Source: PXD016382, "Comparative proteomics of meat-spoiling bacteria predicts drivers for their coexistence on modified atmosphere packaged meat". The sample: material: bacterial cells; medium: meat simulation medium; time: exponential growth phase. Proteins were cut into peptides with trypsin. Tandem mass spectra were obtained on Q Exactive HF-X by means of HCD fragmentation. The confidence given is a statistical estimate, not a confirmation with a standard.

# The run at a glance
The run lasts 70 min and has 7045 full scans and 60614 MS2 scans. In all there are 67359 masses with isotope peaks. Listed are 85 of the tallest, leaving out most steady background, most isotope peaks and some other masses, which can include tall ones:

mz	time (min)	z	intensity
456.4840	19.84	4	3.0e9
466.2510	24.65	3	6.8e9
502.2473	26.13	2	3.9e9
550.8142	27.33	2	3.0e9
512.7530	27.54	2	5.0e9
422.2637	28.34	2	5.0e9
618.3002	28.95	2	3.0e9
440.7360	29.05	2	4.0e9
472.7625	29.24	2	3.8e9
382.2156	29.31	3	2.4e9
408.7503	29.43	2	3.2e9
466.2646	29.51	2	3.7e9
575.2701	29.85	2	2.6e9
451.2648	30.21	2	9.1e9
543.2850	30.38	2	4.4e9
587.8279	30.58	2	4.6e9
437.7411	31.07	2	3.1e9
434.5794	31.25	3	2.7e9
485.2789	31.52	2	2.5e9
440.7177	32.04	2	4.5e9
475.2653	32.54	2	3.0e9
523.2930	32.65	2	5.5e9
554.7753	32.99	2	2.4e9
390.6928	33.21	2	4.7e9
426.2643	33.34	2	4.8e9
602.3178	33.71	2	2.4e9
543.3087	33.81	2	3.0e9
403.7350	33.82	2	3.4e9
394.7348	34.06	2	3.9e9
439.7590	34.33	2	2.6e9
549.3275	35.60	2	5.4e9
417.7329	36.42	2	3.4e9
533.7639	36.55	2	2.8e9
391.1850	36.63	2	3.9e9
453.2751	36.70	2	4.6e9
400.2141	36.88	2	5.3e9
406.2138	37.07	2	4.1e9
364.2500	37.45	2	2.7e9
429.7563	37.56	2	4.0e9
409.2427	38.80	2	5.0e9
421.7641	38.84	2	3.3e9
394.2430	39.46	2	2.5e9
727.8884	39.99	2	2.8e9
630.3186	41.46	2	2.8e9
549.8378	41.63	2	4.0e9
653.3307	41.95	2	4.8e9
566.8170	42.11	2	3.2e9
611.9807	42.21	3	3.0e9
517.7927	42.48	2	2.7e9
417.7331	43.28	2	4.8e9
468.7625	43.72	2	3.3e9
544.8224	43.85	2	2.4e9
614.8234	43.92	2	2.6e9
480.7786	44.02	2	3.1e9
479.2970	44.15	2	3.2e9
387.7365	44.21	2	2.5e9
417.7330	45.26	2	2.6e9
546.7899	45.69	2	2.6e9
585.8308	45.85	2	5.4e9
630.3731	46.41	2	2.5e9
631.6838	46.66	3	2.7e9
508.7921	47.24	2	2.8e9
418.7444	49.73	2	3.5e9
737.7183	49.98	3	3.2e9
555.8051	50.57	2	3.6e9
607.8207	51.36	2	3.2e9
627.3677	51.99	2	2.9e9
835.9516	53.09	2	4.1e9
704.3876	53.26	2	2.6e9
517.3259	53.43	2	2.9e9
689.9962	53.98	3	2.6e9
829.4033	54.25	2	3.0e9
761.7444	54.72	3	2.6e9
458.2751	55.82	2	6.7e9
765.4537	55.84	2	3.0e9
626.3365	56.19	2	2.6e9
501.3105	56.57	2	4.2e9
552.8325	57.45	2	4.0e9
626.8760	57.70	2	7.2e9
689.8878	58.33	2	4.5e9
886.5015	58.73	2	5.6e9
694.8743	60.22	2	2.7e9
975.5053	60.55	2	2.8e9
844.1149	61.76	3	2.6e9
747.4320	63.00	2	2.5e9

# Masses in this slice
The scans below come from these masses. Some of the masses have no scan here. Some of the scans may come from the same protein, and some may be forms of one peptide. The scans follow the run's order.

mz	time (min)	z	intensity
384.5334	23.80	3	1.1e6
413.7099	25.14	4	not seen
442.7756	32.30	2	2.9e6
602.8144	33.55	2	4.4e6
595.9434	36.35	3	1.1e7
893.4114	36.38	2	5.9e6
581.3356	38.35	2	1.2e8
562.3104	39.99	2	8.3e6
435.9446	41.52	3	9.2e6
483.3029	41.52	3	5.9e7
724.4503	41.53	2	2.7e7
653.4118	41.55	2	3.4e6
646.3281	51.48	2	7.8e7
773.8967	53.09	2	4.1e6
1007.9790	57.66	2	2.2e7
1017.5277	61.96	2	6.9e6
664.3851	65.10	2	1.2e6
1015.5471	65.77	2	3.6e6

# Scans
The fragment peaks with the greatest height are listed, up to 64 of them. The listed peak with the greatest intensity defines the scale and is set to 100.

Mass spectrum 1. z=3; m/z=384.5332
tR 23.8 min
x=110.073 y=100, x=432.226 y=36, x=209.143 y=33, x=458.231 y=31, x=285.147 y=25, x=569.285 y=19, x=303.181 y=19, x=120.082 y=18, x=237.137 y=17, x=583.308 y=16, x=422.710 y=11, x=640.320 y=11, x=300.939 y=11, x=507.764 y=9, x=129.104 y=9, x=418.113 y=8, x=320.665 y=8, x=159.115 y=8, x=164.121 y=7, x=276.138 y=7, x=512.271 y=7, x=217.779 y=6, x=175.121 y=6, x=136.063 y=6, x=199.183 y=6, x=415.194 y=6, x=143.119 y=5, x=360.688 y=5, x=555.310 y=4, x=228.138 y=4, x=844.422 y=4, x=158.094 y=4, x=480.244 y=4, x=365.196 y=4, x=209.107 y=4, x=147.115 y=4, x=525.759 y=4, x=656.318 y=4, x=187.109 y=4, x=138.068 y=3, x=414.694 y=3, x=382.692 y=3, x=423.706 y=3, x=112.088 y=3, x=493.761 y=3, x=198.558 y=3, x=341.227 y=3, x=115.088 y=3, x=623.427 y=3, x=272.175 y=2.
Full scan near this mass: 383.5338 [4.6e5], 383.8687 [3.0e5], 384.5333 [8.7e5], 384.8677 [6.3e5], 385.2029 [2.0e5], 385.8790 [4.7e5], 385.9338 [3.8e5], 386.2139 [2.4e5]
What each peak is:
175.12: y1
303.18: y3
432.23: y4
569.29: y5
285.15: y5 2+
640.32: y6
320.67: y6 2+
844.42: y8
422.71: y8 2+
458.23: y9 2+
507.76: y10 2+
237.14: b2
365.20: b4
512.27: b5
583.31: b6
360.69: b7 2+
158.09: y1-NH3
415.19: y4-NH3
276.14: y5-H2O 2+
209.14: a2
555.31: a6
209.11: int AH
228.14: int VAG
110.07: immonium H
112.09: immonium R-NH3
120.08: immonium F
Sequences that fit:
1) HVAGFAHEAGR - firm
Protein: GTPase Der (der, A0A9Q3SZR8)

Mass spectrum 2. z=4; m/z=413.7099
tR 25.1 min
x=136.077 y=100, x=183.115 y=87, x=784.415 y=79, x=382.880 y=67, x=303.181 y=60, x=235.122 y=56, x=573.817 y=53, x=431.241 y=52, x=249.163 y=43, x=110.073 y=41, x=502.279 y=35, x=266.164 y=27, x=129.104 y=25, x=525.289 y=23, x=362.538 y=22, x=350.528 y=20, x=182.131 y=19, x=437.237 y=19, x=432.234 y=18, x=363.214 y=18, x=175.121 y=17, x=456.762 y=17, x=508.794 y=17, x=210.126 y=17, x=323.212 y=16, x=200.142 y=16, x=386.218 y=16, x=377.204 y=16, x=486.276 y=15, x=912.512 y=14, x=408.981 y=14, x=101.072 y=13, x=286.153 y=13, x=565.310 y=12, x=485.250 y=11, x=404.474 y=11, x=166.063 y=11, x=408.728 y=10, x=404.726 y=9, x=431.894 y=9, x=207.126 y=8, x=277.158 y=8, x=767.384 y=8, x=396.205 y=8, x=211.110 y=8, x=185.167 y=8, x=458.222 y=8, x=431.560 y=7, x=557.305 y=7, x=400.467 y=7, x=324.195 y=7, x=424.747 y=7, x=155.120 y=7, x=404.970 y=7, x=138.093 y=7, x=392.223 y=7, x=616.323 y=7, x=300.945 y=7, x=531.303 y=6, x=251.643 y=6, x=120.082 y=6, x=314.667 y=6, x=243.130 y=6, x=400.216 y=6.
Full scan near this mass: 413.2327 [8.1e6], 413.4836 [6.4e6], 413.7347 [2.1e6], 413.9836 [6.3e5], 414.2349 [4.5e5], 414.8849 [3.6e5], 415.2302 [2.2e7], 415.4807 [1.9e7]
What each peak is: nothing assigned
Sequences that fit: none found

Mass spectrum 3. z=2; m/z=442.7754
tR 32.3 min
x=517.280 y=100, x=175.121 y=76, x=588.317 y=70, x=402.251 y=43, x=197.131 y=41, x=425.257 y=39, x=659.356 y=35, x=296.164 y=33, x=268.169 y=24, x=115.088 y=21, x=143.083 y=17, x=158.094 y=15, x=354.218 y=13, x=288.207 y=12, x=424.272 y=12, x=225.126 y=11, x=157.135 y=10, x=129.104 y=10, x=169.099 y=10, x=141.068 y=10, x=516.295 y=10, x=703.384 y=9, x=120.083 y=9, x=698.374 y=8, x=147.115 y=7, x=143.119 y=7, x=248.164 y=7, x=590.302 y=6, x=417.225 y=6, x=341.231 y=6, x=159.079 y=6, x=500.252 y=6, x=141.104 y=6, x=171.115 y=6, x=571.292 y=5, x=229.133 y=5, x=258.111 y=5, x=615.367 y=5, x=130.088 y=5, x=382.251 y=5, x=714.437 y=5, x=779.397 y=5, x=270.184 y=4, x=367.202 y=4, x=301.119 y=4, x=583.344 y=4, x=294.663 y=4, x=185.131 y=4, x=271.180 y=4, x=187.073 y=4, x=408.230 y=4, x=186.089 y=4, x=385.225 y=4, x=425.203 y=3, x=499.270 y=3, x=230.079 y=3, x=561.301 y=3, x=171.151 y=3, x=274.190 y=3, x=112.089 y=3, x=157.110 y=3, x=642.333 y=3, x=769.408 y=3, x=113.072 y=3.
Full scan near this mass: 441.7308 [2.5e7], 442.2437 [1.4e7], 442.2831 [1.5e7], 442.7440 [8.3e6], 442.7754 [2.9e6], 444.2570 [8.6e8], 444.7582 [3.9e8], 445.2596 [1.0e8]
What each peak is:
175.12: y1
402.25: y3
516.30: y4
615.37: y5
714.44: y6
171.12: b2
270.18: b3
157.11: y1-H2O
158.09: y1-NH3
385.23: y3-NH3
499.27: y4-NH3
143.12: a2
112.09: immonium R-NH3
Sequences that fit:
1) IGVVNVQR - firm
Protein: ABC transporter permease (KIJ12_07250, A0A9Q3SYH3)

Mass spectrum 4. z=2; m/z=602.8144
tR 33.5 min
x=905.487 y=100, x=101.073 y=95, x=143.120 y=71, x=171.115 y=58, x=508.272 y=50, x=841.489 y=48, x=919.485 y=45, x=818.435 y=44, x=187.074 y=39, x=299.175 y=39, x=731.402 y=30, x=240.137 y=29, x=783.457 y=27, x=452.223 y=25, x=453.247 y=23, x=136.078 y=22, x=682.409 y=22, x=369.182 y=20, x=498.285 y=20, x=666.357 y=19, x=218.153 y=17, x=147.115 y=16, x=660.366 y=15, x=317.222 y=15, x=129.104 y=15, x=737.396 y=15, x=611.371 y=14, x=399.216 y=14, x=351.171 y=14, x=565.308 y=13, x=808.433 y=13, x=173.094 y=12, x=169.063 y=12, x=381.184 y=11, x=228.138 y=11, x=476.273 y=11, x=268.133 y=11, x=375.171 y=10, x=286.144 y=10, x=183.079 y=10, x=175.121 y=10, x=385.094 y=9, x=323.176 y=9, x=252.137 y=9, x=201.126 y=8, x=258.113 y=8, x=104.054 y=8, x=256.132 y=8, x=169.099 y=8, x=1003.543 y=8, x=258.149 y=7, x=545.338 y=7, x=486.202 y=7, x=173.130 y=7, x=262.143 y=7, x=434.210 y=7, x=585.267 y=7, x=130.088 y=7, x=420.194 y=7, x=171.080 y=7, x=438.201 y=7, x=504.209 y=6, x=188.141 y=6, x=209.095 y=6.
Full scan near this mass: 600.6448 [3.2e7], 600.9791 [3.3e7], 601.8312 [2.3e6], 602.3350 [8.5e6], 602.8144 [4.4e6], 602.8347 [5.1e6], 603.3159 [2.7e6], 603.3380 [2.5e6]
What each peak is:
147.12: y1
218.15: y2
317.22: y3
545.34: y5
660.37: y6
731.40: y7
818.44: y8
919.49: y9
187.07: b2
286.14: b3
129.10: y1-H2O
130.09: y1-NH3
201.13: y2-NH3
169.06: b2-H2O
268.13: b3-H2O
369.18: b4-H2O
258.15: a3
Sequences that fit:
1) EGVTSADEVVAK - firm
Protein: GTPase Der (der, A0A9Q3SZR8)
Likely also present: AVQPAATLAM[+15.9949]SK [z=2] - b2 171.12, b3 299.18, y3 381.18, y4 452.22, y5 565.31, y6 666.36, y7 737.40, y8 808.43, y9 905.49

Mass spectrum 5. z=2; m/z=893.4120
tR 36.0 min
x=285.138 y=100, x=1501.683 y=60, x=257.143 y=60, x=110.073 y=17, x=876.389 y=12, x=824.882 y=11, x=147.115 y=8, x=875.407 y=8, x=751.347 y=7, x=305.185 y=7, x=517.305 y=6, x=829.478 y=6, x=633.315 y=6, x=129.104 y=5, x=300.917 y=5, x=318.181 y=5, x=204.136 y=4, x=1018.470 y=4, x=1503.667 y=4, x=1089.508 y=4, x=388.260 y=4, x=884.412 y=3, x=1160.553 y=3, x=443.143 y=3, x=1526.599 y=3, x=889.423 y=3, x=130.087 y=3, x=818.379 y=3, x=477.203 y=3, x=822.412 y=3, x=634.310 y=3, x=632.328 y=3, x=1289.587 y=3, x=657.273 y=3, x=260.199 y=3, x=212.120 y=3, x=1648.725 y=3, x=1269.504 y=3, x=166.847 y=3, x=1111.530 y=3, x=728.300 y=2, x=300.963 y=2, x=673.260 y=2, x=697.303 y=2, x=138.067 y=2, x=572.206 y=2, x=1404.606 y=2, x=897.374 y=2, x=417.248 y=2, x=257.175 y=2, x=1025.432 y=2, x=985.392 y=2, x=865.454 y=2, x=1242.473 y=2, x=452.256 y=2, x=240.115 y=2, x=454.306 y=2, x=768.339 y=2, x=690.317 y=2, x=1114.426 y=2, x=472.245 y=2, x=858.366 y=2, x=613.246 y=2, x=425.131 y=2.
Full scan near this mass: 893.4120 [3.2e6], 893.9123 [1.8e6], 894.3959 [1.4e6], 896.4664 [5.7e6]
What each peak is:
147.12: y1
260.20: y2
388.26: y4
517.31: y5
632.33: y6
889.42: y8
1018.47: y9
1089.51: y10
1160.55: y11
1289.59: y12
1404.61: y13
1501.68: y14
751.35: y14 2+
1648.73: y15
824.88: y15 2+
285.14: b2
697.30: b6
768.34: b7
897.37: b8
1025.43: b9
1269.50: b11
728.30: b13 2+
1526.60: b14
129.10: y1-H2O
130.09: y1-NH3
257.14: a2
884.41: p-H2O 2+
110.07: immonium H
Sequences that fit:
1) HFPDEAAEQEDEGAIK - firm
Protein: GTPase Der (der, A0A9Q3SZR8)

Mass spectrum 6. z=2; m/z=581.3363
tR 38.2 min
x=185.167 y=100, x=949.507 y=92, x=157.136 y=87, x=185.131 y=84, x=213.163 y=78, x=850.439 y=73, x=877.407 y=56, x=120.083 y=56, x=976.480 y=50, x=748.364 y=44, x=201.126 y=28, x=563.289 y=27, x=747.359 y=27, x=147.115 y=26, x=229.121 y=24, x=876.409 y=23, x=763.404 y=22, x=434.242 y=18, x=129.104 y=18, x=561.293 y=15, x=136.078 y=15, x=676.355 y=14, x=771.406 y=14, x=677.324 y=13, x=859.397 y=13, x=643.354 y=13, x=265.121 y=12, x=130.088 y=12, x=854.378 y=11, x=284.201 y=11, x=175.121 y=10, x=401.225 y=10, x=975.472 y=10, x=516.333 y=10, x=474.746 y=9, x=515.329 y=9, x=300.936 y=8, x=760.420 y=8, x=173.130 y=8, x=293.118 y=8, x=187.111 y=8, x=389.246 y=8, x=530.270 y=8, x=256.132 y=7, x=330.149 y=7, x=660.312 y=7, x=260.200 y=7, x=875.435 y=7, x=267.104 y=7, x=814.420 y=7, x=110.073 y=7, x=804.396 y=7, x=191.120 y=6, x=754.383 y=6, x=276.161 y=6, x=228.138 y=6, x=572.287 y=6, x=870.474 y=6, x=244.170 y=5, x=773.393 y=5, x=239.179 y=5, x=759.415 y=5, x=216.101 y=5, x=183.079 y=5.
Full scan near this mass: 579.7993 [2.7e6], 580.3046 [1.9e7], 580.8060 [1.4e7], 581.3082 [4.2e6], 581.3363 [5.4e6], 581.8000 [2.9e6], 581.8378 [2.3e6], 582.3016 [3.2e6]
What each peak is:
175.12: y1
434.24: y4
563.29: y5
763.40: y7
850.44: y8
949.51: y9
213.16: b2
185.17: a2
Sequences that fit:
1) VIVSSIEGTTR - firm
Protein: GTPase Der (der, A0A9Q3SZR8)
Likely also present: ALVEADGDLEK [z=2] - y1 147.12, b2 185.13, y2 276.16, b3 284.20, y3 389.25, y5 561.29, y7 747.36, y8 876.41, y9 975.47

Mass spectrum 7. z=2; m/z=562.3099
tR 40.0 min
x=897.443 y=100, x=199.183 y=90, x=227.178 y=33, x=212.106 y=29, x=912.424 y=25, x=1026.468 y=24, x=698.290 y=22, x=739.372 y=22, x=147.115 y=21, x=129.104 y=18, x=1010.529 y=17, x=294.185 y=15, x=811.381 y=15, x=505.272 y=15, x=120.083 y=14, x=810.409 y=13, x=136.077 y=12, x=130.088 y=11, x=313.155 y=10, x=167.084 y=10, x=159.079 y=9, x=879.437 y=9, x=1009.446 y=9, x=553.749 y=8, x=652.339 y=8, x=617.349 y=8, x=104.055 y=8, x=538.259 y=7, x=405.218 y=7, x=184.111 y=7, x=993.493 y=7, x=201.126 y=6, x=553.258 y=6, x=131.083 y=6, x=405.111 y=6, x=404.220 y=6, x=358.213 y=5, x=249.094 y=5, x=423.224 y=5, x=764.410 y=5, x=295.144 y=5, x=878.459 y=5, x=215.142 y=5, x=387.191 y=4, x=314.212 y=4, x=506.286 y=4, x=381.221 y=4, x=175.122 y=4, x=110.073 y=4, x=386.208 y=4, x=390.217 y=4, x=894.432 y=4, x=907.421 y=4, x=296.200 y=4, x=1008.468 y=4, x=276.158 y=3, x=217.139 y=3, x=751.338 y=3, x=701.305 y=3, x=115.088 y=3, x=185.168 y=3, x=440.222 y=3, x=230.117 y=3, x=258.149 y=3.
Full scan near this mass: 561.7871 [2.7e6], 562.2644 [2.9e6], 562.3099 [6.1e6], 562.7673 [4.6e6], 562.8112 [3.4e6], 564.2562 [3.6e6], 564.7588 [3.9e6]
What each peak is:
147.12: y1
276.16: y2
404.22: y3
505.27: y4
652.34: y5
739.37: y6
810.41: y7
897.44: y8
1010.53: y9
227.18: b2
314.21: b3
129.10: y1-H2O
130.09: y1-NH3
258.15: y2-H2O
386.21: y3-H2O
387.19: y3-NH3
879.44: y8-H2O
440.22: y8-H2O 2+
993.49: y9-NH3
296.20: b3-H2O
199.18: a2
131.08: int SA-CO
159.08: int SA
201.13: int LS
212.11: int TQ-H2O
230.12: int TQ
120.08: immonium F
Sequences that fit:
1) ILSASFTQEK - firm
Protein: ABC transporter permease (KIJ12_07250, A0A9Q3SYH3)
Likely also present: MDNFNINTR [z=2] - y1 175.12, y3 390.22, y5 617.35, y6 764.41, y7 878.46

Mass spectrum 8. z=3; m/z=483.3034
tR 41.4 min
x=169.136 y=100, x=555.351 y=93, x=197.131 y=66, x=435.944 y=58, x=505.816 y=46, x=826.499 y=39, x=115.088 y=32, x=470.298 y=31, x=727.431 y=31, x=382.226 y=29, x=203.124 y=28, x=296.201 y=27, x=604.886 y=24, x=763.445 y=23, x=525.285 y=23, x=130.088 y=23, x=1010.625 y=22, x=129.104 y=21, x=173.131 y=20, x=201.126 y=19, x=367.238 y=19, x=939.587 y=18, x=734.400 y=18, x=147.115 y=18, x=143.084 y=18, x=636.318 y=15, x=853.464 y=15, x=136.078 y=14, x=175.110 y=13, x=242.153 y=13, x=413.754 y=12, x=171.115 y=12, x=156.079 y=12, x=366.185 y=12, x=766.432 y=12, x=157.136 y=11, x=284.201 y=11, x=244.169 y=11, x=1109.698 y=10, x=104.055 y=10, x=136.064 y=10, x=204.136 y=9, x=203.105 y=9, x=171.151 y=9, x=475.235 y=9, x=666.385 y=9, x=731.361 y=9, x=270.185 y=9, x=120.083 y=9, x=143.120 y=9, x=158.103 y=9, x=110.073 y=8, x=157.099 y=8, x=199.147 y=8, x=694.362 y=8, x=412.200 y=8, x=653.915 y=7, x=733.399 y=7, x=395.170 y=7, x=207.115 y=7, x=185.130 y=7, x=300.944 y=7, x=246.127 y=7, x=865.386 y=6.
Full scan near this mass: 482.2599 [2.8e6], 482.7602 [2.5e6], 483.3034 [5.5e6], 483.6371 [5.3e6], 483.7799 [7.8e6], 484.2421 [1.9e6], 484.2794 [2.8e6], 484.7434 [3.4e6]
What each peak is:
147.12: y1
204.14: y2
727.43: y7
826.50: y8
413.75: y8 2+
939.59: y9
470.30: y9 2+
1010.63: y10
505.82: y10 2+
1109.70: y11
555.35: y11 2+
604.89: y12 2+
435.94: y13 3+
143.08: b2
129.10: y1-H2O
130.09: y1-NH3
115.09: a2
270.19: int VVA
284.20: int VAI
296.20: int PVV
367.24: int APVV
Sequences that fit:
1) AAPVVAIVGRPNVGK - firm
Protein: GTPase Der (der, A0A9Q3SZR8)

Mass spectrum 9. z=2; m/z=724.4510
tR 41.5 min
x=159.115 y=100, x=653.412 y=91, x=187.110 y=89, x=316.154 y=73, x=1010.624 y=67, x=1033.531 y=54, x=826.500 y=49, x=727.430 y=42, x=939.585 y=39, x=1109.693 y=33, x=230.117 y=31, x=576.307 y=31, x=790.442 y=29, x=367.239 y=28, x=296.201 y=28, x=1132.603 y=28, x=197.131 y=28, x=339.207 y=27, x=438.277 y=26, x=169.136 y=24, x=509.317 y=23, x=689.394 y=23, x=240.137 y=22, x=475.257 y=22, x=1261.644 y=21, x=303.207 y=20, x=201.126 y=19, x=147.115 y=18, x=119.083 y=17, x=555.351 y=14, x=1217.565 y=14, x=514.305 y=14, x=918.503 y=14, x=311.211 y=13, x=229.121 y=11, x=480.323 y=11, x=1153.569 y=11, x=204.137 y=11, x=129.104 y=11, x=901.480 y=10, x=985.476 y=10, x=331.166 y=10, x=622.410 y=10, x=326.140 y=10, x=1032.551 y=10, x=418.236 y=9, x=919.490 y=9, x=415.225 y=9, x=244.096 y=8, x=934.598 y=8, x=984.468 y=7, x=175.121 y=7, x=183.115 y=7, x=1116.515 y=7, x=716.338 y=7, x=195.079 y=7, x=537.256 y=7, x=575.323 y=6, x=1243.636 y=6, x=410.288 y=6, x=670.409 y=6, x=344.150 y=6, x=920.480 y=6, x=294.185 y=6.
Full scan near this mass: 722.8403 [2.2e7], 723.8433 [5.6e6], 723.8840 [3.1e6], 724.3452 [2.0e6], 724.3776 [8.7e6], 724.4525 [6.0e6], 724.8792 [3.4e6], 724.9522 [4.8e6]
The same neutral mass as scan 8, in a different charge state and at about the same time. Recurring here: scan 8's y1, y2, y7, y8, y9, y10, y11 and y11 2+.
What each peak is:
147.12: y1
204.14: y2
303.21: y3
514.31: y5
670.41: y6
727.43: y7
826.50: y8
939.59: y9
1010.62: y10
1109.69: y11
555.35: y11 2+
653.41: y13 2+
240.14: b3
339.21: b4
438.28: b5
509.32: b6
934.60: b10
129.10: y1-H2O
187.11: y2-NH3
311.21: a4
169.14: int PV-CO
197.13: int PV
296.20: int PVV
367.24: int APVV
480.32: int PVVAI
Sequences that fit:
1) AAPVVAIVGRPNVGK - firm
Protein: GTPase Der (der, A0A9Q3SZR8)

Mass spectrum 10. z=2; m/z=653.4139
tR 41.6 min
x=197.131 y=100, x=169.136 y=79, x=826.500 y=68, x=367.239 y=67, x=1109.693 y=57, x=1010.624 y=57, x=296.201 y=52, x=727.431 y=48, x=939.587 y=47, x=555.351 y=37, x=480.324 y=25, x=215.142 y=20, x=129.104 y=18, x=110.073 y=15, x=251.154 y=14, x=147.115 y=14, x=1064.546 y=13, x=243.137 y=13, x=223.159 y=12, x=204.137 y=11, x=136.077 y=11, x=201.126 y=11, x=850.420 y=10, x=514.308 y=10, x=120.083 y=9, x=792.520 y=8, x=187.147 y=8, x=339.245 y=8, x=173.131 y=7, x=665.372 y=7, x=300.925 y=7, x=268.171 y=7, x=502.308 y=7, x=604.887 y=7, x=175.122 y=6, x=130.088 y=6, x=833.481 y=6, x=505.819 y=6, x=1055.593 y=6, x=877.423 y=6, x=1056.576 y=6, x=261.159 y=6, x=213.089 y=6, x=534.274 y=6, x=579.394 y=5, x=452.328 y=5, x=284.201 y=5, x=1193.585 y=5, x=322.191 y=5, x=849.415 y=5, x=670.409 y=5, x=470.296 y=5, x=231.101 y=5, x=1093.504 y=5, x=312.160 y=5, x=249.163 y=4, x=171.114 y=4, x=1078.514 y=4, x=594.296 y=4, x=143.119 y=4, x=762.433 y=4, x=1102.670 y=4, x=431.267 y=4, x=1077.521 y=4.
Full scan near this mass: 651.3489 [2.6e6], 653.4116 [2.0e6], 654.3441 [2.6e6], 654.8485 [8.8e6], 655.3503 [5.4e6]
Against scan 9, the neutral mass is about 142.07 Da lighter. The two peak together, so the shorter may have broken off the longer in the ion source. Shared peaks include that scan's y5, y6, y7, y8, y9, y10, y11 and y11 2+. Shifted by that mass: that scan's b4 to 197.13 (b2 here), b5 to 296.20 (b3 here), b6 to 367.24 (b4 here), b10 to 792.52 (b8 here).
What each peak is:
147.12: y1
204.14: y2
514.31: y5
670.41: y6
727.43: y7
826.50: y8
939.59: y9
470.30: y9 2+
1010.62: y10
505.82: y10 2+
1109.69: y11
555.35: y11 2+
604.89: y12 2+
197.13: b2
296.20: b3
367.24: b4
480.32: b5
579.39: b6
792.52: b8
502.31: b10 2+
129.10: y1-H2O
130.09: y1-NH3
169.14: a2
339.25: a4
452.33: a5
143.12: int VA-CO
171.11: int VA
284.20: int VAI
Sequences that fit:
1) PVVAIVGRPNVGK - firm
Protein: GTPase Der (der, A0A9Q3SZR8)

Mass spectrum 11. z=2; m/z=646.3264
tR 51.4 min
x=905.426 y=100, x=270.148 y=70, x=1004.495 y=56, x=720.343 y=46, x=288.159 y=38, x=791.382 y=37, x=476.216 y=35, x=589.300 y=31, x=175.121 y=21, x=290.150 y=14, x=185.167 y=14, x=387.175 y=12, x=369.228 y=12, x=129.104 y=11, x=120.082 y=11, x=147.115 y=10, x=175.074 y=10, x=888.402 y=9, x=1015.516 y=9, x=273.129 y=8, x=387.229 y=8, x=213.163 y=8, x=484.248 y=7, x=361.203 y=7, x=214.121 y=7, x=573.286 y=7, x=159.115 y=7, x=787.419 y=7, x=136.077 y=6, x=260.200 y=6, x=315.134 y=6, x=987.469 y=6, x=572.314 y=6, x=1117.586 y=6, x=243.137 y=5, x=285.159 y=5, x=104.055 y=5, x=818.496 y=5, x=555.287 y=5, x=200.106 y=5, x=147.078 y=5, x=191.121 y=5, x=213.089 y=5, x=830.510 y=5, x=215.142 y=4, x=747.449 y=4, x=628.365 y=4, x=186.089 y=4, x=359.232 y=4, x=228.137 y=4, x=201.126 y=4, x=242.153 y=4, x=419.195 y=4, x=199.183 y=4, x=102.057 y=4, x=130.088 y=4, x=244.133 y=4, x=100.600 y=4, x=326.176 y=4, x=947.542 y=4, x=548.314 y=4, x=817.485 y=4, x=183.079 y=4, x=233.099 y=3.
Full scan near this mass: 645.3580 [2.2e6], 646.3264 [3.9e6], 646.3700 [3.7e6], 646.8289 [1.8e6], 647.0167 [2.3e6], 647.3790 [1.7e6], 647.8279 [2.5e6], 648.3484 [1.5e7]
What each peak is:
175.12: y1
290.15: y2
419.20: y3
476.22: y4
589.30: y5
720.34: y6
791.38: y7
905.43: y8
1004.50: y9
1117.59: y10
175.07: b2
288.16: b3
387.23: b4
572.31: b6
888.40: y8-NH3
987.47: y9-NH3
270.15: b3-H2O
484.25: b5-NH3
555.29: b6-NH3
147.08: a2
359.23: a4
185.17: int IV-CO
186.09: int NA
201.13: int SI
213.16: int IV
214.12: int VN
285.16: int VNA
102.06: immonium E
104.06: immonium M
Sequences that fit:
1) SSIVNAMLGEDR - firm
Protein: GTPase Der (der, A0A9Q3SZR8)

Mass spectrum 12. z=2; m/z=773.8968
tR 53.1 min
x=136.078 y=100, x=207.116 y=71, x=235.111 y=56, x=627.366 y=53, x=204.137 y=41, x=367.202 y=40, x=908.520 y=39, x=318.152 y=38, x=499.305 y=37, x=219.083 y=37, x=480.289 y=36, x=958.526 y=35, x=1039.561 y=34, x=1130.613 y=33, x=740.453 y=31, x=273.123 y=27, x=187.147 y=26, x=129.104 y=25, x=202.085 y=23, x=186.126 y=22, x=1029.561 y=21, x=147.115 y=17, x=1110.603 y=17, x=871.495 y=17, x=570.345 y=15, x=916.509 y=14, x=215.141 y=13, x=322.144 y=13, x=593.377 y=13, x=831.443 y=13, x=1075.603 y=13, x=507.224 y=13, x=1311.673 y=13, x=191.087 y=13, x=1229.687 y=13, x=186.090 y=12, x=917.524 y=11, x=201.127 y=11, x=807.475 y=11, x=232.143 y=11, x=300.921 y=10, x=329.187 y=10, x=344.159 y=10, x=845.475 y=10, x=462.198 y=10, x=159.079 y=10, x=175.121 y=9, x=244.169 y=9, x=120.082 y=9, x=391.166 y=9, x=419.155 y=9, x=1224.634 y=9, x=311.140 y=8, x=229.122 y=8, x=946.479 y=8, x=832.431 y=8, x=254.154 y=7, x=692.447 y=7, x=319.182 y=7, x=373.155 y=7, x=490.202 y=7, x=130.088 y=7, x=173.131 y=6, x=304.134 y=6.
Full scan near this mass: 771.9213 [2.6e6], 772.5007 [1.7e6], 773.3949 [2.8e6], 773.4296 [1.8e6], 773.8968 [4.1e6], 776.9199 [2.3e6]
What each peak is:
147.12: y1
204.14: y2
367.20: y3
480.29: y4
593.38: y5
692.45: y6
807.48: y7
908.52: y8
1039.56: y9
1110.60: y10
1224.63: y11
1311.67: y12
235.11: b2
322.14: b3
507.22: b5
129.10: y1-H2O
130.09: y1-NH3
186.13: y2-H2O
304.13: b3-H2O
419.16: b4-NH3
490.20: b5-NH3
207.12: a2
159.08: int AS
186.09: int NA
202.09: int SN
273.12: int ASN
344.16: int ASNA
136.08: immonium Y
Sequences that fit:
1) YASNAMTDVILYGK selected as M+1 - firm
Protein: ABC transporter permease (KIJ12_07250, A0A9Q3SYH3)

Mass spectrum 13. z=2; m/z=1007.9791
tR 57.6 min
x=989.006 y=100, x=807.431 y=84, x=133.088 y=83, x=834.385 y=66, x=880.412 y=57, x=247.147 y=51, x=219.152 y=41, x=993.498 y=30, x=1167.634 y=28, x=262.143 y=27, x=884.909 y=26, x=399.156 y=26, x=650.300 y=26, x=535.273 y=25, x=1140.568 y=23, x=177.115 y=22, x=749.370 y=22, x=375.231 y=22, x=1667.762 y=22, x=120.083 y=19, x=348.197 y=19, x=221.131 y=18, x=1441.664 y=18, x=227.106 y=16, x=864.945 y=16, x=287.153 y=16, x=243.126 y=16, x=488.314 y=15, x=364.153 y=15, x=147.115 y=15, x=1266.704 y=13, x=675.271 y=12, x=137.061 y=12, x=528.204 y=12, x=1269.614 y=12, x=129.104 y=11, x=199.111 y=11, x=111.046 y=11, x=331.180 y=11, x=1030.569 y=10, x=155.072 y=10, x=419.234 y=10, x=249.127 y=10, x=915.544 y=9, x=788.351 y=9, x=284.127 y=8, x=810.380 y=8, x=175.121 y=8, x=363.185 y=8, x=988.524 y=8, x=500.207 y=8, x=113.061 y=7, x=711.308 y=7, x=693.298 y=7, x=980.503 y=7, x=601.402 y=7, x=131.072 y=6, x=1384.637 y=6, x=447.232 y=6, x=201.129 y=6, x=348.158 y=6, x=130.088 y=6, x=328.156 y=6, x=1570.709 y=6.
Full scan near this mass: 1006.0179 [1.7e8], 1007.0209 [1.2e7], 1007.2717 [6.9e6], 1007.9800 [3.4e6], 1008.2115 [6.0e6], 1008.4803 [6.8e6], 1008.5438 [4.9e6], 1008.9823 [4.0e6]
What each peak is:
175.12: y1
363.19: y3
535.27: y5
650.30: y6
749.37: y7
880.41: y8
993.50: y9
1140.57: y10
1269.61: y11
1384.64: y12
1441.66: y13
1570.71: y14
1667.76: y15
834.39: y15 2+
884.91: y16 2+
247.15: b2
348.20: b3
219.15: a2
284.13: int PEG
328.16: int TPE
399.16: int PEGD
528.20: int PEGDE
675.27: int PEGDEF
120.08: immonium F
Sequences that fit:
1) FVTPEGDEFIMVDTAGMR - firm
Protein: GTPase Der (der, A0A9Q3SZR8)

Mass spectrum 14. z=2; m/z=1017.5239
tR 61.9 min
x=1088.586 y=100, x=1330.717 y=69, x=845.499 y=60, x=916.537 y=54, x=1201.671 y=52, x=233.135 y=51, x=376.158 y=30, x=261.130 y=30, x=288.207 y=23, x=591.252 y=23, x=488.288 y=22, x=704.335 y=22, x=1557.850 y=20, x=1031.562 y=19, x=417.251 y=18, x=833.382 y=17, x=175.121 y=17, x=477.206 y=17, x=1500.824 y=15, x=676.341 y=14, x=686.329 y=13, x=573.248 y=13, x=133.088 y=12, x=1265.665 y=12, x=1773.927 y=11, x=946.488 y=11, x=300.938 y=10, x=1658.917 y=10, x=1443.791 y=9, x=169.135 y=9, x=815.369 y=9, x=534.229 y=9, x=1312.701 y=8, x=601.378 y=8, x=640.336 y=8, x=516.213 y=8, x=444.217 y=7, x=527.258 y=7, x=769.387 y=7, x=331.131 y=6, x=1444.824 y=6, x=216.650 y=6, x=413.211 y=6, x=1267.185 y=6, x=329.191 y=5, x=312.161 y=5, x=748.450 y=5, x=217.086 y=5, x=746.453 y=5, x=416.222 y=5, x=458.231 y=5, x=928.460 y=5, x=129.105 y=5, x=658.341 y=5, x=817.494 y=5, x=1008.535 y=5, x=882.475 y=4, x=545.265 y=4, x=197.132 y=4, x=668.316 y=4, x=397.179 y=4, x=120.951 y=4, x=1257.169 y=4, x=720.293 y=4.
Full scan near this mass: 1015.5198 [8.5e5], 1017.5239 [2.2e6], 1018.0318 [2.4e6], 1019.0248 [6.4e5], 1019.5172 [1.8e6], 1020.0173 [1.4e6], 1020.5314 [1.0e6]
What each peak is:
175.12: y1
288.21: y2
417.25: y3
488.29: y4
601.38: y5
748.45: y6
845.50: y7
916.54: y8
1031.56: y9
1088.59: y10
1201.67: y11
1330.72: y12
1443.79: y13
1500.82: y14
1557.85: y15
1773.93: y17
261.13: b2
376.16: b3
477.21: b4
534.23: b5
591.25: b6
704.34: b7
833.38: b8
1312.70: y12-H2O
197.13: b2-CH4SO
312.16: b3-CH4SO
413.21: b4-CH4SO
516.21: b5-H2O
640.34: b7-CH4SO
686.33: b7-H2O
769.39: b8-CH4SO
815.37: b8-H2O
928.46: b9-H2O
233.14: a2
676.34: a7
217.09: int DT
331.13: int DTGG
Sequences that fit:
1) M[+15.9949]IDTGGIELGDAPFLAEIR - firm
Protein: GTPase Der (der, A0A9Q3SZR8)

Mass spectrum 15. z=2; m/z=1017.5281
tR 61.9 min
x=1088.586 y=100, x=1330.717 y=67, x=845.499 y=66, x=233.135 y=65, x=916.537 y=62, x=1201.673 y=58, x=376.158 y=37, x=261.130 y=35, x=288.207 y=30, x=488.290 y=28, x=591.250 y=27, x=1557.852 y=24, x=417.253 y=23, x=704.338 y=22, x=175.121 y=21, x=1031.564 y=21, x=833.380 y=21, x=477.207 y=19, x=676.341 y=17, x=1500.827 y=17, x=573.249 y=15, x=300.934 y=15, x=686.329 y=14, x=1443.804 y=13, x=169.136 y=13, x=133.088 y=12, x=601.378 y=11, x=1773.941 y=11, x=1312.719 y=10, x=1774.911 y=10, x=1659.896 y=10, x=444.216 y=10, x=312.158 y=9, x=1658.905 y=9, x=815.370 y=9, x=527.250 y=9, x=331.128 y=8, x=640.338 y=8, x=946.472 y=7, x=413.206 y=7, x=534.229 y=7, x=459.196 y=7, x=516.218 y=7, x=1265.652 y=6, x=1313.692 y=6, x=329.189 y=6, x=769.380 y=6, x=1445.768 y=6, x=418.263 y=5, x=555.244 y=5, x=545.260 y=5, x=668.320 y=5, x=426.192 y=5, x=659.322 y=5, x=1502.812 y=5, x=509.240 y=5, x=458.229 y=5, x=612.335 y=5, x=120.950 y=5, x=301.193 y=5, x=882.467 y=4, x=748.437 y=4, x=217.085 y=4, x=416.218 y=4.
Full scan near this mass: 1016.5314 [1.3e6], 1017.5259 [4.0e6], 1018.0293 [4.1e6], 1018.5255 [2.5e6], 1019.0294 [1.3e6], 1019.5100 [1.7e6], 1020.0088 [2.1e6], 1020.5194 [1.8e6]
The same precursor as scan 14 and at about the same time. Shared peaks include that scan's y8, y9, y10, y11, y12, y13, y14 and y15.
What each peak is:
175.12: y1
288.21: y2
417.25: y3
488.29: y4
601.38: y5
845.50: y7
916.54: y8
1031.56: y9
1088.59: y10
1201.67: y11
1330.72: y12
1443.80: y13
1500.83: y14
1557.85: y15
1658.91: y16
261.13: b2
376.16: b3
477.21: b4
534.23: b5
591.25: b6
704.34: b7
833.38: b8
946.47: b9
1313.69: y12-NH3
312.16: b3-CH4SO
413.21: b4-CH4SO
459.20: b4-H2O
516.22: b5-H2O
527.25: b6-CH4SO
640.34: b7-CH4SO
686.33: b7-H2O
769.38: b8-CH4SO
815.37: b8-H2O
882.47: b9-CH4SO
233.14: a2
676.34: a7
217.09: int DT
329.19: int TGGI
331.13: int DTGG
1659.90: y16 M+1
Sequences that fit:
1) M[+15.9949]IDTGGIELGDAPFLAEIR - firm
Protein: GTPase Der (der, A0A9Q3SZR8)

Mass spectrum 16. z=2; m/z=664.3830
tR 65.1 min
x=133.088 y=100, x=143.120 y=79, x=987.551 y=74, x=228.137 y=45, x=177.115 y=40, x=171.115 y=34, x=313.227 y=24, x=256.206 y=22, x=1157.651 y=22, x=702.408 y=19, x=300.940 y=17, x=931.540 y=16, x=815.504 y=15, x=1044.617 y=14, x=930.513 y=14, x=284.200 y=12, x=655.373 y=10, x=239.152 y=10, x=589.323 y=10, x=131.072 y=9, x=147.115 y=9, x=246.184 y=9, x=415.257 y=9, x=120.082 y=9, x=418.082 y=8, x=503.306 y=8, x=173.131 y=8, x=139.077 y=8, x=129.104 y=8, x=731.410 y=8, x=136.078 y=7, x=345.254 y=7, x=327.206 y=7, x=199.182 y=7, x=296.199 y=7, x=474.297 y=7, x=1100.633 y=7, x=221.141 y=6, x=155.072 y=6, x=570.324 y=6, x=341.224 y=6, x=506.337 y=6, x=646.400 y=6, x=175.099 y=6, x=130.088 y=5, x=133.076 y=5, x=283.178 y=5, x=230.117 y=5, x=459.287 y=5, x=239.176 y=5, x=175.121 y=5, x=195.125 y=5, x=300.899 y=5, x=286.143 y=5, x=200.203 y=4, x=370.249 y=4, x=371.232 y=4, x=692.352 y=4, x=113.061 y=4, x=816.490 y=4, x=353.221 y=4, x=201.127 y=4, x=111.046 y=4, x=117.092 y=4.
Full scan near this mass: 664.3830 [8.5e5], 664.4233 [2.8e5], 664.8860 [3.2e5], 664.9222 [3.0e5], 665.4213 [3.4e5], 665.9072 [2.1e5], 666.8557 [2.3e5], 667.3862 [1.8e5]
What each peak is:
147.12: y1
246.18: y2
345.25: y3
474.30: y4
589.32: y5
702.41: y6
815.50: y7
930.51: y8
987.55: y9
1100.63: y10
1157.65: y11
171.12: b2
228.14: b3
341.22: b4
129.10: y1-H2O
130.09: y1-NH3
570.32: y11-H2O 2+
143.12: a2
313.23: a4
655.37: p-H2O 2+
284.20: int LGL
286.14: int LGD
Sequences that fit:
1) GLGLGDLLDEVVK - firm
Protein: GTPase Der (der, A0A9Q3SZR8)

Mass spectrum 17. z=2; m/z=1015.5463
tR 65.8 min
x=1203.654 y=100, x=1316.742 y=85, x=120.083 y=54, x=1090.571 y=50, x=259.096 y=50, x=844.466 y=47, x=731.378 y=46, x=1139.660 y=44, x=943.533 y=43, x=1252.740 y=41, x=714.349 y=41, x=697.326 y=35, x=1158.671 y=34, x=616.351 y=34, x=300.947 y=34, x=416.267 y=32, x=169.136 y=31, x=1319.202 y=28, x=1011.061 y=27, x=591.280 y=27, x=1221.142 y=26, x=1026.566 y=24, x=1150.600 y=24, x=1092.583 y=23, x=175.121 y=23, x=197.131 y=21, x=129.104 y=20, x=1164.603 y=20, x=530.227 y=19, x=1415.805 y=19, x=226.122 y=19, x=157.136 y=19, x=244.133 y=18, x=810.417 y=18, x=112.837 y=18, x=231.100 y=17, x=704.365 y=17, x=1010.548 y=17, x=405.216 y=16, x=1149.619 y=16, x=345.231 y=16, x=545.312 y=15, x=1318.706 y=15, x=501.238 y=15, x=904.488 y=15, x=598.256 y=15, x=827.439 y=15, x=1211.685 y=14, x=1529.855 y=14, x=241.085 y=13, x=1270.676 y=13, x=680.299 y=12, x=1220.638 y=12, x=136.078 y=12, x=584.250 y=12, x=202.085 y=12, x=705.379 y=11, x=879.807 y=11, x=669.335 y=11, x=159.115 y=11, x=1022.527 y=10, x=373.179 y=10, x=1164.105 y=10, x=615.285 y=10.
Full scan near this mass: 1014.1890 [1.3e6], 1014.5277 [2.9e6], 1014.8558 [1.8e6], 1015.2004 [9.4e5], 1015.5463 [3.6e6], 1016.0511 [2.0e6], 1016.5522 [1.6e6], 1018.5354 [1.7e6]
What each peak is:
175.12: y1
345.23: y3
416.27: y4
545.31: y5
616.35: y6
731.38: y7
844.47: y8
943.53: y9
1090.57: y10
1203.65: y11
1316.74: y12
1415.81: y13
1529.86: y14
501.24: b5
615.29: b6
714.35: b7
827.44: b8
1026.57: y10-CH4SO
1139.66: y11-CH4SO
1252.74: y12-CH4SO
598.26: b6-NH3
697.33: b7-NH3
810.42: b8-NH3
157.14: a2
202.09: int NS
Sequences that fit:
1) AIDNSNVILM[+15.9949]VIDAEAGIR - firm
Protein: GTPase Der (der, A0A9Q3SZR8)

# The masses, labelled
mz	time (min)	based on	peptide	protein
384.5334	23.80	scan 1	HVAGFAHEAGR	der
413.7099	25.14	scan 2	not assigned	-
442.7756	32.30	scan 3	IGVVNVQR	ABC transporter permease (A0A9Q3SYH3)
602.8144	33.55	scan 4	EGVTSADEVVAK	der
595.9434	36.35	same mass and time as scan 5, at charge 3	HFPDEAAEQEDEGAIK	der
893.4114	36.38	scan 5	HFPDEAAEQEDEGAIK	der
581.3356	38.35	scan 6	VIVSSIEGTTR	der
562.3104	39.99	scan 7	ILSASFTQEK	ABC transporter permease (A0A9Q3SYH3)
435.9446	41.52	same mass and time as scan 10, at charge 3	PVVAIVGRPNVGK	der
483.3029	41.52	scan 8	AAPVVAIVGRPNVGK	der
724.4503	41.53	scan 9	AAPVVAIVGRPNVGK	der
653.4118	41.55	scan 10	PVVAIVGRPNVGK	der
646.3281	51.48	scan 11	SSIVNAMLGEDR	der
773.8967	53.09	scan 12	YASNAMTDVILYGK selected as M+1	ABC transporter permease (A0A9Q3SYH3)
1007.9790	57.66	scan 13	FVTPEGDEFIMVDTAGMR	der
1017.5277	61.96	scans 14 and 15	M[+15.9949]IDTGGIELGDAPFLAEIR	der
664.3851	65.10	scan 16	GLGLGDLLDEVVK	der
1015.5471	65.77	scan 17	AIDNSNVILM[+15.9949]VIDAEAGIR	der

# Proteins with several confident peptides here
- Scans 1, 4, 5, 6, 8, 9, 10, 11, 13, 14, 15, 16 and 17: 11 peptides of GTPase Der (der, A0A9Q3SZR8). These scans cover residues 2-16, 55-73, 94-105, 149-177, 189-211, 218-235, 255-273 and 278-288 of its 437 residues.
- Scans 3, 7 and 12: 3 peptides of ABC transporter permease (KIJ12_07250, A0A9Q3SYH3). These scans cover residues 50-57, 119-128 and 322-335 of its 368 residues.